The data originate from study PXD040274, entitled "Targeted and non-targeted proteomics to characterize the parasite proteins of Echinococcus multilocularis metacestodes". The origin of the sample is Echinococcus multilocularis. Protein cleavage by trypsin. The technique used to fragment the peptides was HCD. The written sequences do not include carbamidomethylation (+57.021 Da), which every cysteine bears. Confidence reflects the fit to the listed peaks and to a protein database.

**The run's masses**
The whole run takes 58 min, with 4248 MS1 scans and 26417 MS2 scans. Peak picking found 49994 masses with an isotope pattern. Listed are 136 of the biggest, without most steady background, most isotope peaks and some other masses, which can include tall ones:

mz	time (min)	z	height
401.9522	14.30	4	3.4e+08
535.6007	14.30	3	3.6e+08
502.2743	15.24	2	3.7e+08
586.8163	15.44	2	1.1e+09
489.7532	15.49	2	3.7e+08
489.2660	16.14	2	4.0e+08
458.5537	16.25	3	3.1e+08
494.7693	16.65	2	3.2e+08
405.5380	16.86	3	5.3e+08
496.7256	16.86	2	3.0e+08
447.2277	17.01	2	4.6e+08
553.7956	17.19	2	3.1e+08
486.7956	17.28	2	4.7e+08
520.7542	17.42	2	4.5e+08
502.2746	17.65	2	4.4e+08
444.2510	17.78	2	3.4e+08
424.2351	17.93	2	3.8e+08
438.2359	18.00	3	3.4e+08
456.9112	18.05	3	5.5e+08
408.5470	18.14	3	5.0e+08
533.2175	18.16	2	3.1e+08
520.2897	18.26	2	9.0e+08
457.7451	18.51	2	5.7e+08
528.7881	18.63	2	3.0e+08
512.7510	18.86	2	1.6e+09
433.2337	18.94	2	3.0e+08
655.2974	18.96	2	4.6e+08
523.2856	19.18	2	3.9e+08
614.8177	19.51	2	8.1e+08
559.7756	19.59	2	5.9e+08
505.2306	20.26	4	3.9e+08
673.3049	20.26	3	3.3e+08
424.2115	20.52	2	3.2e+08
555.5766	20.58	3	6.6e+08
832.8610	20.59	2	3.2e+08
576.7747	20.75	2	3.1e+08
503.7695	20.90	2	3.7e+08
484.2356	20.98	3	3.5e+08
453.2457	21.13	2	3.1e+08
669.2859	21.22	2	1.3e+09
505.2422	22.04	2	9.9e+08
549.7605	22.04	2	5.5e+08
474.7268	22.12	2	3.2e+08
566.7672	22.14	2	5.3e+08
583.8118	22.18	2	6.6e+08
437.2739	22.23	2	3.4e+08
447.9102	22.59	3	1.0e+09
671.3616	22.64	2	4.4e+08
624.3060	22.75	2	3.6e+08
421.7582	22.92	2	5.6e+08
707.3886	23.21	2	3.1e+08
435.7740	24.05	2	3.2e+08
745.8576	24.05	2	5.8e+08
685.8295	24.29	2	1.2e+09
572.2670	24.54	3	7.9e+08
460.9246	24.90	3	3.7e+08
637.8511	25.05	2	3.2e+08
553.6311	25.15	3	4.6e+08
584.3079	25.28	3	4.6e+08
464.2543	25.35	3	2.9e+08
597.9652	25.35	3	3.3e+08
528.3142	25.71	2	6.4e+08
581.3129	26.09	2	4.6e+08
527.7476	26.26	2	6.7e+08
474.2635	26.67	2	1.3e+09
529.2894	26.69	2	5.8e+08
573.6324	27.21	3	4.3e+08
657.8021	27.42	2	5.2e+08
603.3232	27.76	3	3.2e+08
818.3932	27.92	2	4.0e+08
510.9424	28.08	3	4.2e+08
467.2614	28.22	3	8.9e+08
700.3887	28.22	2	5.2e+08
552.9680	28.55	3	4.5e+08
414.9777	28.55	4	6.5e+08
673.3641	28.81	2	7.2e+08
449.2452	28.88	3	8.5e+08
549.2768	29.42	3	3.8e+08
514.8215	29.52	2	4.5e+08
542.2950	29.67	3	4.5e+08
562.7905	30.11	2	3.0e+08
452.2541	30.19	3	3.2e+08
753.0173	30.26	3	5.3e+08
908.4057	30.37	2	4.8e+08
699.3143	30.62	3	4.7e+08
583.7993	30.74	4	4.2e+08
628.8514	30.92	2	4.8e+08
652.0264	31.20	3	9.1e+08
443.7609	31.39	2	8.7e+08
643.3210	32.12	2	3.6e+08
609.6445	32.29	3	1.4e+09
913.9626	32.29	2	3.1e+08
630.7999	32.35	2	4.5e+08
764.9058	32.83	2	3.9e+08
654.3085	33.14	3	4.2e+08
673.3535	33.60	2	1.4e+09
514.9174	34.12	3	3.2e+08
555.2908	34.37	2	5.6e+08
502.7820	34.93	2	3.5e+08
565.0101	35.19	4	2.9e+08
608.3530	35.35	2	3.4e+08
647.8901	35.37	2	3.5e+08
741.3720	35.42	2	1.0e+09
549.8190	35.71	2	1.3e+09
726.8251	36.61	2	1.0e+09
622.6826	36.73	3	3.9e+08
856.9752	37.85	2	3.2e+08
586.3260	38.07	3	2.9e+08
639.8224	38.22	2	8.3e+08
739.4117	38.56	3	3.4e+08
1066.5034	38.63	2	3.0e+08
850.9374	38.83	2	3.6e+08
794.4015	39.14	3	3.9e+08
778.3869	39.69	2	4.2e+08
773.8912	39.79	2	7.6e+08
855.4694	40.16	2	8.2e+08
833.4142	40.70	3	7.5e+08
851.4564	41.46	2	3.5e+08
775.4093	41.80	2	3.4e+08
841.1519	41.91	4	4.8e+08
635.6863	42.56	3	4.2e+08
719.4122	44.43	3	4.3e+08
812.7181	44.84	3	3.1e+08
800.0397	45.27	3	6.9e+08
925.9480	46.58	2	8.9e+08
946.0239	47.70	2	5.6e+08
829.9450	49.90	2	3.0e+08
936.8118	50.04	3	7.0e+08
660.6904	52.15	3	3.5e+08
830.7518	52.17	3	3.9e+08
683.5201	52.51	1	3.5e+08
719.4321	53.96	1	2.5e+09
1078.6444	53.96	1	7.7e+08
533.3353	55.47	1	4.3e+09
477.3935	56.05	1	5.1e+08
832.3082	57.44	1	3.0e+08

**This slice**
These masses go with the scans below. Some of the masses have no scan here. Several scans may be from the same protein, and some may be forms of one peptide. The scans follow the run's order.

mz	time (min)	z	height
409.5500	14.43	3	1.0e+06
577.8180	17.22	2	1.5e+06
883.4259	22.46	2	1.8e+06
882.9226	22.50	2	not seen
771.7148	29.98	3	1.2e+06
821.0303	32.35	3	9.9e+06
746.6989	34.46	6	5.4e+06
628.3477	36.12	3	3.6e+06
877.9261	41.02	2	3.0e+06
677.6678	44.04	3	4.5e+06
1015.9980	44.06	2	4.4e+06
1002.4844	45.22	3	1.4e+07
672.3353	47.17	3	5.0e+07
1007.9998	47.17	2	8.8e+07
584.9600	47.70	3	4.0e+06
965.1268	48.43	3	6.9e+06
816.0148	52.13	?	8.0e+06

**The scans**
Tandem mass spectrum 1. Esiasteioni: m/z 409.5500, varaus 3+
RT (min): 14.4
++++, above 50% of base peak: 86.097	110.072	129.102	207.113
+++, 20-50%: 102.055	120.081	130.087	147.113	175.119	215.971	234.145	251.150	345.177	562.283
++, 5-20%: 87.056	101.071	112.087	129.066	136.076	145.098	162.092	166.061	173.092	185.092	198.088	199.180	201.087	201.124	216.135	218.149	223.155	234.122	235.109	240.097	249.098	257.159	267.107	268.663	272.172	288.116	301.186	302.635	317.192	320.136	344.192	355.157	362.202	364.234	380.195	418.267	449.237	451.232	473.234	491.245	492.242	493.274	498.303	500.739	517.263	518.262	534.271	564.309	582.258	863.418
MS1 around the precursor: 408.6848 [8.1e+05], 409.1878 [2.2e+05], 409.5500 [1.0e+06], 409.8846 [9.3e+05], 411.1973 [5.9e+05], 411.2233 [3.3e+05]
Interpretation: LLHEATAEQSK
Chance of being right: 0.99
Not ruled out: n/a
From: WD repeat containing protein 11 (EmuJ_000812400, A0A068Y6Y1)
Assignments:
147.113	y1
234.145	y2
362.202	y3
491.245	y4
562.283	y5
863.418	y8
500.739	y9^2+
364.234	b3
493.274	b4
564.309	b5
129.102	y1-H2O
130.087	y1-NH3
216.135	y2-H2O
344.192	y3-H2O
345.177	y3-NH3
173.092	y3-NH3^2+
473.234	y4-H2O
199.180	a2
201.087	int(EA)
223.155	int(LH-CO)
249.098	int(HE-H2O)
251.150	int(LH)
267.107	int(HE)
380.195	int(LHE)
451.232	int(LHEA)
86.097	imm. L/I
101.071	imm. Q
102.055	imm. E
110.072	imm. H

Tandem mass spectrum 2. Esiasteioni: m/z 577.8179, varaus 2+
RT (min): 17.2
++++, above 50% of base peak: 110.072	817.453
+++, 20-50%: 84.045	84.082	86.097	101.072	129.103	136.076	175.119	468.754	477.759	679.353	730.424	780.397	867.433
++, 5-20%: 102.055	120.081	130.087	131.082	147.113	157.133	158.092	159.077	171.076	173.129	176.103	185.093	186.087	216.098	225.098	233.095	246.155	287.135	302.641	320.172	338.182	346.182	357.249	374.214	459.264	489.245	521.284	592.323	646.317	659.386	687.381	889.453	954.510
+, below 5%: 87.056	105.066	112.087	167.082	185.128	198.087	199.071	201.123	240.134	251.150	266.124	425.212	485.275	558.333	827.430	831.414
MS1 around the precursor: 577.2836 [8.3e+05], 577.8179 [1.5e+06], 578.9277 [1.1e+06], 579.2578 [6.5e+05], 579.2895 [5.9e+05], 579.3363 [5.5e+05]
Interpretation: SLHSATVIGNR
Chance of being right: 0.99
Not ruled out: n/a
From: Host cell factor 1 (EmuJ_000836500, A0A068YEI7)
Assignments:
175.119	y1
346.182	y3
459.264	y4
558.333	y5
659.386	y6
730.424	y7
817.453	y8
954.510	y9
477.759	y9^2+
201.123	b2
338.182	b3
425.212	b4
158.092	y1-NH3
468.754	y9-H2O^2+
320.172	b3-H2O
173.129	a2
131.082	int(SA-CO)
159.077	int(SA)
225.098	int(HS)
251.150	int(LH)
86.097	imm. L/I
87.056	imm. N
110.072	imm. H
112.087	imm. R-NH3

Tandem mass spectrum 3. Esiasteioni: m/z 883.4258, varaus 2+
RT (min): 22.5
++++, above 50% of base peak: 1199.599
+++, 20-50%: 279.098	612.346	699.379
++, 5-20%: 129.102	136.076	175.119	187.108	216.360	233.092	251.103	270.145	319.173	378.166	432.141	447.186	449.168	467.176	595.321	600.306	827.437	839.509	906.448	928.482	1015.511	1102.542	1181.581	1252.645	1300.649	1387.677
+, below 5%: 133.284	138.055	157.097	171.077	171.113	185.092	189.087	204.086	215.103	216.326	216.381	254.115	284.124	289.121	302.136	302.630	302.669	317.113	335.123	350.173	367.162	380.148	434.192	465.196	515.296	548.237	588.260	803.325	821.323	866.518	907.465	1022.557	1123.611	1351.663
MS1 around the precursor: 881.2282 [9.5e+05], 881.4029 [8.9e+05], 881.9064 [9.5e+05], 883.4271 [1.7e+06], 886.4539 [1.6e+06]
Interpretation: YDVSTPSSTQSPPVGSR as its M+1 isotope
Chance of being right: 0.99
Not ruled out: n/a
From: Host cell factor 1 (EmuJ_000836500, A0A068YEI7)
Assignments:
175.119	y1
319.173	y3
515.296	y5
612.346	y6
699.379	y7
827.437	y8
928.482	y9
1015.511	y10
1102.542	y11
1199.599	y12
600.306	y12^2+
1300.649	y13
1387.677	y14
279.098	b2
378.166	b3
465.196	b4
595.321	y6-NH3
1181.581	y12-H2O
447.186	b4-H2O
548.237	b5-H2O
251.103	a2
350.173	a3
129.102	int(VG-CO)
157.097	int(VG)
171.077	int(ST-H2O)
185.092	int(PS)
187.108	int(VS)
189.087	int(ST)
215.103	int(DV)
284.124	int(DVS-H2O)
302.136	int(DVS)
588.260	int(PSSTQS)
136.076	imm. Y

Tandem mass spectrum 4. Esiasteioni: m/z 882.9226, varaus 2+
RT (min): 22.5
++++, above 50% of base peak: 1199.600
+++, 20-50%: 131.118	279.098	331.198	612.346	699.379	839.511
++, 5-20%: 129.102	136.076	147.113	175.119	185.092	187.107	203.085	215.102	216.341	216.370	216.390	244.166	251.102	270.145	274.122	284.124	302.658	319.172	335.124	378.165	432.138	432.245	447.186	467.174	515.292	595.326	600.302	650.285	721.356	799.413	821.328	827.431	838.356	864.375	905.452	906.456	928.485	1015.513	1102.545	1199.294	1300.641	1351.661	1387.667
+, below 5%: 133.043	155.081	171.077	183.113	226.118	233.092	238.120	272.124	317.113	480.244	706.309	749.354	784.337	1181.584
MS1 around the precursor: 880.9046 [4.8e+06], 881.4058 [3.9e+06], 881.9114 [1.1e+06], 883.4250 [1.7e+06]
Interpretation: YDVSTPSSTQSPPVGSR
Chance of being right: 0.99
Not ruled out: n/a
From: Host cell factor 1 (EmuJ_000836500, A0A068YEI7)
Assignments:
175.119	y1
319.172	y3
515.292	y5
612.346	y6
699.379	y7
827.431	y8
928.485	y9
1015.513	y10
1102.545	y11
1199.600	y12
600.302	y12^2+
1300.641	y13
1387.667	y14
279.098	b2
378.165	b3
595.326	y6-NH3
1181.584	y12-H2O
447.186	b4-H2O
251.102	a2
185.092	int(PS)
187.107	int(VS)
215.102	int(DV)
272.124	int(PSS)
136.076	imm. Y

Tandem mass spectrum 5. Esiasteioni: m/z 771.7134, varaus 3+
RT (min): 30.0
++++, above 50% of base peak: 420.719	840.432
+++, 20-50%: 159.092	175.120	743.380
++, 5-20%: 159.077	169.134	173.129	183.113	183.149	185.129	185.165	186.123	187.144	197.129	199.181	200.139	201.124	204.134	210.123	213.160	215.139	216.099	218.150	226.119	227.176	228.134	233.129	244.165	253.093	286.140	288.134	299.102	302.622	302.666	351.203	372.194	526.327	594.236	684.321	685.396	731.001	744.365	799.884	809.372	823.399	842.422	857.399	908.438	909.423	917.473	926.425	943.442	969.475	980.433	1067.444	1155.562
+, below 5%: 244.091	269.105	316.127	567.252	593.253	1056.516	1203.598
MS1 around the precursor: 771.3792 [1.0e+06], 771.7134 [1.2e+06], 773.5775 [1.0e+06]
Interpretation: ITTNEQGAQLTWEPPQNTAGR as its M+1 isotope
Chance of being right: 0.90
Not ruled out: n/a
From: Host cell factor 1 (EmuJ_000836500, A0A068YEI7)
Assignments:
175.120	y1
743.380	y7
372.194	y7^2+
840.432	y8
420.719	y8^2+
969.475	y9
1155.562	y10
215.139	b2
943.442	b9
823.399	y8-NH3
197.129	b2-H2O
926.425	b9-NH3
187.144	a2
216.099	int(TN)
226.119	int(PQ)
244.091	int(NE)
288.134	int(TW)
316.127	int(WE)
159.092	imm. W

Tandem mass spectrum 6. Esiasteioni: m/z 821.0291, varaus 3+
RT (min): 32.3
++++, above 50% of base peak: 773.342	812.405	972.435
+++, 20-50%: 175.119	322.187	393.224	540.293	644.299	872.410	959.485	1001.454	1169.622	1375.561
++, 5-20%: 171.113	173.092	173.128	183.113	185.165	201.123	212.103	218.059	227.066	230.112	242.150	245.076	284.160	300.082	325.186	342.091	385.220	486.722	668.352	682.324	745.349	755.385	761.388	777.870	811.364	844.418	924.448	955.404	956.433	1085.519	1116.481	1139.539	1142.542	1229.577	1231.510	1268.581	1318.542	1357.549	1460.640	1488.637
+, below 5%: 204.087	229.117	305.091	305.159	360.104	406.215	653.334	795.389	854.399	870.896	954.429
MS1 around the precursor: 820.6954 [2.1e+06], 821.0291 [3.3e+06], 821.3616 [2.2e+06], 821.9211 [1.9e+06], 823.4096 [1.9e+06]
Interpretation: unknown

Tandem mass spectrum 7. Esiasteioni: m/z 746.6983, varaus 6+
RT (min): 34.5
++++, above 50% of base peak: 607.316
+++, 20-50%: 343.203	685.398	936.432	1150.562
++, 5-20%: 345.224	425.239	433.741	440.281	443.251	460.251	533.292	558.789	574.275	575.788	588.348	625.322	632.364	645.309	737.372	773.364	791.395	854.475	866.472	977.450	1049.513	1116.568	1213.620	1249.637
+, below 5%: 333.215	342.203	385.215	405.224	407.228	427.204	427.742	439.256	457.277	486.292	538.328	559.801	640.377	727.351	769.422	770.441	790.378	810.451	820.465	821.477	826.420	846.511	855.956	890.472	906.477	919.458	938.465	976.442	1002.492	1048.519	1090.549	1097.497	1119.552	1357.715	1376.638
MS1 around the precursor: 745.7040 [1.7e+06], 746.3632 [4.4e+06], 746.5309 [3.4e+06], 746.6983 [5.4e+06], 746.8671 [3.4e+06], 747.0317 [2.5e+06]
Interpretation: unknown

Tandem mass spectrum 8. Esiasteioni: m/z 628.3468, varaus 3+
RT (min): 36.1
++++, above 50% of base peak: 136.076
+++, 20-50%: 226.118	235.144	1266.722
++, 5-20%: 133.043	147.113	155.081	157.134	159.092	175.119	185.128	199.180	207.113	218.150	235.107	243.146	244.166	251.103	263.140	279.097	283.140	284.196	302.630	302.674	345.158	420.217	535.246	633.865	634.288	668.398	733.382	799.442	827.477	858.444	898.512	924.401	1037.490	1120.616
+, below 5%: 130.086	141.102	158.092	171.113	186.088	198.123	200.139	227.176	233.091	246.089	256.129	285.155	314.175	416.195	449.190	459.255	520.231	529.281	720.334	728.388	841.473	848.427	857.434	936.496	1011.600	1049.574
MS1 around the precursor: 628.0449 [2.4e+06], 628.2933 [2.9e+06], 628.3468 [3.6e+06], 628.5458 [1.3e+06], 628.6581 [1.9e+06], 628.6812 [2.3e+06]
Interpretation: VYAGPQPSALVMHTVLAK as its M+1 isotope
Chance of being right: 0.90
Not ruled out: n/a
From: Host cell factor 1 (EmuJ_000836500, A0A068YEI7)
Assignments:
147.113	y1
218.150	y2
799.442	y7
898.512	y8
1011.600	y9
1266.722	y12
633.865	y12^2+
263.140	b2
130.086	y1-NH3
200.139	y2-H2O
235.144	a2
226.118	int(AGP)
256.129	int(PSA)
283.140	int(GPQ)
284.196	int(ALV)
136.076	imm. Y

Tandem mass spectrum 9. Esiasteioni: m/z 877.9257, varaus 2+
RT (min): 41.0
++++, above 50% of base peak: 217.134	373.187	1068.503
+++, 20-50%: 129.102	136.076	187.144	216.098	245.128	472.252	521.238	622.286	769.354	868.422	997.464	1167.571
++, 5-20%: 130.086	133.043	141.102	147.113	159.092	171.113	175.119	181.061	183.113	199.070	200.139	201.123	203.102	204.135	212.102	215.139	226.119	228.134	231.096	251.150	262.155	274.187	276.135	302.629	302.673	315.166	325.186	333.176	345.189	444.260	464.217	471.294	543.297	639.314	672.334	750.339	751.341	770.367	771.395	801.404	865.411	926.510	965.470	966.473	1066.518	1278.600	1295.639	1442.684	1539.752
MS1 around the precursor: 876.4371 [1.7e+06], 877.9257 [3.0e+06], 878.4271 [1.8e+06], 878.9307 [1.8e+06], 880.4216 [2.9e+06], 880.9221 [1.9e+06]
Interpretation: SQPFQVAEVFTGMEGK
Chance of being right: 0.99
Not ruled out: n/a
From: ATP synthase subunit beta (EmuJ_000752000, A0A068YCF1)
Assignments:
147.113	y1
204.135	y2
333.176	y3
464.217	y4
521.238	y5
622.286	y6
769.354	y7
868.422	y8
997.464	y9
1068.503	y10
1167.571	y11
1295.639	y12
1539.752	y14
216.098	b2
129.102	y1-H2O
130.086	y1-NH3
315.166	y3-H2O
751.341	y7-H2O
1278.600	y12-NH3
639.314	y12-H2O^2+
199.070	b2-NH3
171.113	int(VA)
200.139	int(QV-CO)
217.134	int(PF-CO)
226.119	int(QP)
228.134	int(QV)
245.128	int(PF)
276.135	int(FQ)
373.187	int(QPF)
472.252	int(PFQV)
672.334	int(PFQVAE)

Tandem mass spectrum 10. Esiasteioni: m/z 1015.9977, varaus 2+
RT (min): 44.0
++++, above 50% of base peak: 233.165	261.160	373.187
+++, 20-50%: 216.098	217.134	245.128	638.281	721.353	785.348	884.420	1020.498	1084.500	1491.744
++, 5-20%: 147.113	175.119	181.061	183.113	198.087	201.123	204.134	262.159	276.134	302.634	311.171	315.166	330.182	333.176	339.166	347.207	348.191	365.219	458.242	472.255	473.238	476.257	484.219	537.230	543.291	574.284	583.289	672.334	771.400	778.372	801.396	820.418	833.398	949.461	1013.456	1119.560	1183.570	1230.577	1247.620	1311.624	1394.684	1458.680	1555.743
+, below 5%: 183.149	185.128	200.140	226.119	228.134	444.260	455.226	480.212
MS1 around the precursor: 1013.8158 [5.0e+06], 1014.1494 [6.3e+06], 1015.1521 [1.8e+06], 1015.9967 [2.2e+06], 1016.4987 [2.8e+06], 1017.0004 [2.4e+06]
Against scan 9, the neutral mass is about 276.14 Da heavier. Recurring here: scan 9's y1, y2 and y3.
Interpretation: FLSQPFQVAEVFTGM[+15.9949]EGK
Chance of being right: 0.99
Not ruled out: n/a
From: ATP synthase subunit beta (EmuJ_000752000, A0A068YCF1)
Assignments:
147.113	y1
204.134	y2
333.176	y3
480.212	y4
537.230	y5
638.281	y6
785.348	y7
884.420	y8
1013.456	y9
1084.500	y10
1183.570	y11
1311.624	y12
1458.680	y13
1555.743	y14
778.372	y14^2+
261.160	b2
348.191	b3
476.257	b4
315.166	y3-H2O
473.238	y5-CH4SO
574.284	y6-CH4SO
721.353	y7-CH4SO
820.418	y8-CH4SO
949.461	y9-CH4SO
1020.498	y10-CH4SO
1119.560	y11-CH4SO
583.289	y11-H2O^2+
1247.620	y12-CH4SO
1491.744	y14-CH4SO
833.398	y15-H2O^2+
330.182	b3-H2O
458.242	b4-H2O
233.165	a2
183.113	int(LS-H2O)
198.087	int(SQ-H2O)
200.140	int(QV-CO)
201.123	int(LS)
216.098	int(SQ)
217.134	int(PF-CO)
226.119	int(QP)
228.134	int(QV)
245.128	int(PF)
276.134	int(FQ)
373.187	int(QPF)
472.255	int(PFQV)
543.291	int(PFQVA)
672.334	int(PFQVAE)

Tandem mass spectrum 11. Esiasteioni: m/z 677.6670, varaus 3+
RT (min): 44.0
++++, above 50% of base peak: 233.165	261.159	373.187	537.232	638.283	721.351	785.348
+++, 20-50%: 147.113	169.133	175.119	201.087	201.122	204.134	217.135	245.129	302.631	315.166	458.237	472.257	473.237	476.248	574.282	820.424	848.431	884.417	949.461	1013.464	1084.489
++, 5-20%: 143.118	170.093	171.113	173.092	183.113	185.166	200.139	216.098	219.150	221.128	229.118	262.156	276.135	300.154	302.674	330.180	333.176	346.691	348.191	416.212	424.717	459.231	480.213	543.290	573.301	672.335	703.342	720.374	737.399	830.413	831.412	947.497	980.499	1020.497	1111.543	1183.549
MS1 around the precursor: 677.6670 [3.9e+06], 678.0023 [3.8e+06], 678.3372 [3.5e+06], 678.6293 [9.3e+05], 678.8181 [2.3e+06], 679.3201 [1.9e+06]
The same neutral mass as scan 10, in a different charge state and at about the same time. The peaks in common include that scan's y3, y4, y5, y6, y7, y8, y9 and y10.
Interpretation: FLSQPFQVAEVFTGM[+15.9949]EGK
Chance of being right: 0.99
Not ruled out: n/a
From: ATP synthase subunit beta (EmuJ_000752000, A0A068YCF1)
Assignments:
147.113	y1
204.134	y2
333.176	y3
480.213	y4
537.232	y5
638.283	y6
785.348	y7
884.417	y8
1013.464	y9
1084.489	y10
261.159	b2
348.191	b3
476.248	b4
573.301	b5
720.374	b6
848.431	b7
947.497	b8
315.166	y3-H2O
416.212	y4-CH4SO
473.237	y5-CH4SO
574.282	y6-CH4SO
721.351	y7-CH4SO
820.424	y8-CH4SO
949.461	y9-CH4SO
1020.497	y10-CH4SO
330.180	b3-H2O
458.237	b4-H2O
703.342	b6-NH3
830.413	b7-H2O
233.165	a2
143.118	int(VA-CO)
171.113	int(VA)
173.092	int(AE-CO)
183.113	int(LS-H2O)
201.087	int(AE)
201.122	int(LS)
216.098	int(SQ)
217.135	int(PF-CO)
229.118	int(EV)
245.129	int(PF)
276.135	int(FQ)
300.154	int(VAE)
373.187	int(QPF)
472.257	int(PFQV)
543.290	int(PFQVA)
672.335	int(PFQVAE)

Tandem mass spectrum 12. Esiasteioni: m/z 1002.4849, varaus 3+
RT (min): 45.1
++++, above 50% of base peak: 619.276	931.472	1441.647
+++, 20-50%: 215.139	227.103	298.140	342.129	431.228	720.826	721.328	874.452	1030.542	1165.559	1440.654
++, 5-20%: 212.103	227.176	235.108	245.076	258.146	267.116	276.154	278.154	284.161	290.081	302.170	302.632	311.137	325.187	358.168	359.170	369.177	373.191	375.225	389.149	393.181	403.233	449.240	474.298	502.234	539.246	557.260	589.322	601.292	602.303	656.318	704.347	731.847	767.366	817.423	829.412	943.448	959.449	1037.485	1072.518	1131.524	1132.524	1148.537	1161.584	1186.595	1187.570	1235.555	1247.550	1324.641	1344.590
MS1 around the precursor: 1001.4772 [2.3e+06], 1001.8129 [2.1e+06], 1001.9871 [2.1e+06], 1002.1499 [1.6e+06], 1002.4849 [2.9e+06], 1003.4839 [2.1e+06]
Interpretation: KILSGEMDQYPEAAFYMVGGIDDVVEK as its M+1 isotope
Chance of being right: 0.99
Not ruled out: n/a
From: ATP synthase subunit beta (EmuJ_000752000, A0A068YCF1)
Assignments:
276.154	y2
375.225	y3
474.298	y4
589.322	y5
704.347	y6
817.423	y7
874.452	y8
931.472	y9
1030.542	y10
1161.584	y11
1324.641	y12
959.449	y26^3+
1165.559	b10
731.847	b13^2+
767.366	b14^2+
1037.485	b18^2+
258.146	y2-H2O
1148.537	b10-NH3
298.140	int(PEA)
369.177	int(PEAA)

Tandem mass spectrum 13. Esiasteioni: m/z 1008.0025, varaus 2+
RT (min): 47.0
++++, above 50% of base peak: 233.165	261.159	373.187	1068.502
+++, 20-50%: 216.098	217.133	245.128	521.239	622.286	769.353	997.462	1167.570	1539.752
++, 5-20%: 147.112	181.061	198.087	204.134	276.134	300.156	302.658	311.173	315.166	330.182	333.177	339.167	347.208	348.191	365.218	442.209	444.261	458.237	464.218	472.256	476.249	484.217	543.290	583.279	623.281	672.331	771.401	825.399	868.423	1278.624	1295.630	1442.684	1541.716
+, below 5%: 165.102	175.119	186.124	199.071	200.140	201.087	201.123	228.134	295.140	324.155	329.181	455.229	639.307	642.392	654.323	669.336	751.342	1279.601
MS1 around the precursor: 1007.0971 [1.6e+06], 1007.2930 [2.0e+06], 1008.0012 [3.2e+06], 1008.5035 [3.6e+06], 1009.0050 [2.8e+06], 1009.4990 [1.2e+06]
Against scan 11, the neutral mass is about 15.99 Da lighter. Shared peaks include scan 11's b2, b3, b4, y1, y2 and y3. Shifted by that mass: scan 11's y4 to 464.218, y5 to 521.239, y6 to 622.286, y7 to 769.353, y8 to 868.423.
Interpretation: FLSQPFQVAEVFTGMEGK
Chance of being right: 0.99
Not ruled out: n/a
From: ATP synthase subunit beta (EmuJ_000752000, A0A068YCF1)
Assignments:
147.112	y1
204.134	y2
333.177	y3
464.218	y4
521.239	y5
622.286	y6
769.353	y7
868.423	y8
997.462	y9
1068.502	y10
1167.570	y11
1295.630	y12
1442.684	y13
1539.752	y14
261.159	b2
348.191	b3
476.249	b4
186.124	y2-H2O
315.166	y3-H2O
751.342	y7-H2O
639.307	y12-H2O^2+
825.399	y15-H2O^2+
330.182	b3-H2O
458.237	b4-H2O
233.165	a2
198.087	int(SQ-H2O)
200.140	int(QV-CO)
201.087	int(AE)
201.123	int(LS)
216.098	int(SQ)
217.133	int(PF-CO)
228.134	int(QV)
245.128	int(PF)
276.134	int(FQ)
300.156	int(VAE)
311.173	int(LSQ-H2O)
329.181	int(LSQ)
373.187	int(QPF)
472.256	int(PFQV)
543.290	int(PFQVA)
672.331	int(PFQVAE)

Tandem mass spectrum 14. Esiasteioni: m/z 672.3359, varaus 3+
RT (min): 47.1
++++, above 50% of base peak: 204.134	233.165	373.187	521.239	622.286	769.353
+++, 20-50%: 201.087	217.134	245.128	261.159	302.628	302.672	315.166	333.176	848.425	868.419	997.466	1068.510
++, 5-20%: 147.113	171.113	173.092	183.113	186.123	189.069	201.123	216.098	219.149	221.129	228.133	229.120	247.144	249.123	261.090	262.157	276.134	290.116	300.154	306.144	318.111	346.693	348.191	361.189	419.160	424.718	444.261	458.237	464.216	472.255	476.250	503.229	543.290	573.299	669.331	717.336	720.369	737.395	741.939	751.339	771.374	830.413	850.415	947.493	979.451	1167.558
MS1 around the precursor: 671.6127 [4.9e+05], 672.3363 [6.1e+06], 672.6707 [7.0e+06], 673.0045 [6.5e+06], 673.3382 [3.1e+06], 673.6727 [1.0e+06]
Same neutral mass as scan 13, at another charge and at about the same time. Shared peaks include that scan's y4, y5, y6, y7, y8, y9, y10 and y11.
Interpretation: FLSQPFQVAEVFTGMEGK
Chance of being right: 0.99
Not ruled out: n/a
From: ATP synthase subunit beta (EmuJ_000752000, A0A068YCF1)
Assignments:
147.113	y1
204.134	y2
333.176	y3
464.216	y4
521.239	y5
622.286	y6
769.353	y7
868.419	y8
997.466	y9
1068.510	y10
1167.558	y11
261.159	b2
348.191	b3
476.250	b4
573.299	b5
720.369	b6
848.425	b7
947.493	b8
186.123	y2-H2O
315.166	y3-H2O
503.229	y5-H2O
751.339	y7-H2O
850.415	y8-H2O
979.451	y9-H2O
458.237	b4-H2O
830.413	b7-H2O
233.165	a2
171.113	int(VA)
173.092	int(AE-CO)
183.113	int(LS-H2O)
189.069	int(GM)
201.087	int(AE)
201.123	int(LS)
216.098	int(SQ)
217.134	int(PF-CO)
219.149	int(VF-CO)
221.129	int(FT-CO)
228.133	int(QV)
229.120	int(EV)
245.128	int(PF)
247.144	int(VF)
249.123	int(FT)
261.090	int(ME)
276.134	int(FQ)
290.116	int(TGM)
300.154	int(VAE)
306.144	int(FTG)
318.111	int(GME)
373.187	int(QPF)
419.160	int(TGME)
472.255	int(PFQV)
543.290	int(PFQVA)

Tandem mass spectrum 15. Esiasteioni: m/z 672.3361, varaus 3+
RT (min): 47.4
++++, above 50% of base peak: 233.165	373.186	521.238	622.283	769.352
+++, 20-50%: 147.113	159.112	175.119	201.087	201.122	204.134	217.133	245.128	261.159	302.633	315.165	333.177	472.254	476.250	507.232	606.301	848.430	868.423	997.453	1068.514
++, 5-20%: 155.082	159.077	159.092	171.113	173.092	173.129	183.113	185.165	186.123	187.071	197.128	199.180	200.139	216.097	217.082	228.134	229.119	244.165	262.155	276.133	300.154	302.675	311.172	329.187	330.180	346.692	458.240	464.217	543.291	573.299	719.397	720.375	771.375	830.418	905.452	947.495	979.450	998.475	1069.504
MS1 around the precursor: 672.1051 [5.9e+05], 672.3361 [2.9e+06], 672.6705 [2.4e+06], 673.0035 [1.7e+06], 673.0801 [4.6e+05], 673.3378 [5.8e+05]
The same precursor as scan 14 and at about the same time. Shared peaks include that scan's y3, y4, y5, y6, y7, y8, y9 and y10.
Interpretation: FLSQPFQVAEVFTGMEGK
Chance of being right: 0.99
Not ruled out: n/a
From: ATP synthase subunit beta (EmuJ_000752000, A0A068YCF1)
Assignments:
147.113	y1
204.134	y2
333.177	y3
464.217	y4
521.238	y5
622.283	y6
769.352	y7
868.423	y8
997.453	y9
1068.514	y10
261.159	b2
476.250	b4
573.299	b5
720.375	b6
848.430	b7
947.495	b8
186.123	y2-H2O
315.165	y3-H2O
979.450	y9-H2O
330.180	b3-H2O
458.240	b4-H2O
830.418	b7-H2O
233.165	a2
159.077	int(TG)
171.113	int(VA)
173.092	int(AE-CO)
173.129	int(LS-CO)
183.113	int(LS-H2O)
187.071	int(EG)
200.139	int(QV-CO)
201.087	int(AE)
201.122	int(LS)
216.097	int(SQ)
217.133	int(PF-CO)
228.134	int(QV)
229.119	int(EV)
245.128	int(PF)
276.133	int(FQ)
300.154	int(VAE)
373.186	int(QPF)
472.254	int(PFQV)
543.291	int(PFQVA)

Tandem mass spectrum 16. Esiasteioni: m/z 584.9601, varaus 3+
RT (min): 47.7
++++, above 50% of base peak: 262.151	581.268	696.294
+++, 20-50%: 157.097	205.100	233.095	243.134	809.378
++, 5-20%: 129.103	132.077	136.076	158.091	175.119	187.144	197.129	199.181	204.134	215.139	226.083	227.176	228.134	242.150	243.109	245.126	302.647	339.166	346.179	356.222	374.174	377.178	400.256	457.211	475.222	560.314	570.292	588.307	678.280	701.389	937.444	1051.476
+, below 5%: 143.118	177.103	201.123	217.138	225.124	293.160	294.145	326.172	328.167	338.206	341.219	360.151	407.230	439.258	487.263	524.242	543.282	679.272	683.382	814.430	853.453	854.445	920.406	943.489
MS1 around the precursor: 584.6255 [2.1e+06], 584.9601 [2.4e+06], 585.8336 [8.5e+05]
Interpretation: unknown

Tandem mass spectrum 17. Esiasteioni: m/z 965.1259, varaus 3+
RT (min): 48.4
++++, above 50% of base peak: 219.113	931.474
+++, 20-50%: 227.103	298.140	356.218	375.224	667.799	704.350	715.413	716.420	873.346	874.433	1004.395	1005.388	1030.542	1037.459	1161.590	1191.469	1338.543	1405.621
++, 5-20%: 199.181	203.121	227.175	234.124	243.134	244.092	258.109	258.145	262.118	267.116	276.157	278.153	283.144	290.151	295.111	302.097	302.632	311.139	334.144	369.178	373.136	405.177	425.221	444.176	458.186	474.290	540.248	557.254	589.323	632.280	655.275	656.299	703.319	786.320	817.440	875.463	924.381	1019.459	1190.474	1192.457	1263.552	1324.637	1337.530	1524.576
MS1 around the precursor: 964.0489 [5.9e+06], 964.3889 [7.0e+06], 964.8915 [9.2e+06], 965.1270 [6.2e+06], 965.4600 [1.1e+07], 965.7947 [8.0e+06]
Interpretation: ILSGEMDQYPEAAFYM[+15.9949]VGGIDDVVEK as its M+1 isotope
Chance of being right: 0.90
Not ruled out: n/a
From: ATP synthase subunit beta (EmuJ_000752000, A0A068YCF1)
Assignments:
276.157	y2
375.224	y3
474.290	y4
589.323	y5
704.350	y6
817.440	y7
931.474	y9
1030.542	y10
227.175	b2
1037.459	b9
1263.552	b11
1405.621	b13
258.145	y2-H2O
1019.459	b9-H2O
199.181	a2
290.151	int(AAF)
298.140	int(PEA)
369.178	int(PEAA)

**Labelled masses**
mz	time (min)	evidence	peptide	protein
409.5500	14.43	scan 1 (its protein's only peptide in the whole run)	LLHEATAEQSK	WD repeat containing protein 11 (A0A068Y6Y1) (rests on one peptide)
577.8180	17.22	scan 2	SLHSATVIGNR	Host cell factor 1 (A0A068YEI7)
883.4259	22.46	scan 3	YDVSTPSSTQSPPVGSR as its M+1 isotope	Host cell factor 1 (A0A068YEI7)
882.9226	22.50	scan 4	YDVSTPSSTQSPPVGSR	Host cell factor 1 (A0A068YEI7)
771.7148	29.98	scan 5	ITTNEQGAQLTWEPPQNTAGR as its M+1 isotope	Host cell factor 1 (A0A068YEI7)
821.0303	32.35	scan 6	unassigned	-
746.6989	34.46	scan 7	unassigned	-
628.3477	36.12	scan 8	VYAGPQPSALVMHTVLAK as its M+1 isotope	Host cell factor 1 (A0A068YEI7)
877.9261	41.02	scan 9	SQPFQVAEVFTGMEGK	ATP synthase subunit beta (A0A068YCF1)
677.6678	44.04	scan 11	FLSQPFQVAEVFTGM[+15.9949]EGK	ATP synthase subunit beta (A0A068YCF1)
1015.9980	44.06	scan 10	FLSQPFQVAEVFTGM[+15.9949]EGK	ATP synthase subunit beta (A0A068YCF1)
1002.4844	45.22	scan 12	KILSGEMDQYPEAAFYMVGGIDDVVEK as its M+1 isotope	ATP synthase subunit beta (A0A068YCF1)
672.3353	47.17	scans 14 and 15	FLSQPFQVAEVFTGMEGK	ATP synthase subunit beta (A0A068YCF1)
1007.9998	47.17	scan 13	FLSQPFQVAEVFTGMEGK	ATP synthase subunit beta (A0A068YCF1)
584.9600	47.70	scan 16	unassigned	-
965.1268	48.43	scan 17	ILSGEMDQYPEAAFYM[+15.9949]VGGIDDVVEK as its M+1 isotope	ATP synthase subunit beta (A0A068YCF1)
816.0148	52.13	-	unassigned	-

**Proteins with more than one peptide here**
- Scans 2, 3, 4, 5 and 8: 4 peptides of Host cell factor 1 (EmuJ_000836500, A0A068YEI7). These scans cover residues 249-259, 393-409, 1051-1071 and 1108-1125 of its 1221 residues.
- Scans 9, 10, 11, 12, 13, 14, 15 and 17: 4 peptides of ATP synthase subunit beta (EmuJ_000752000, A0A068YCF1). These scans cover residues 459-476 and 489-515 of its 524 residues.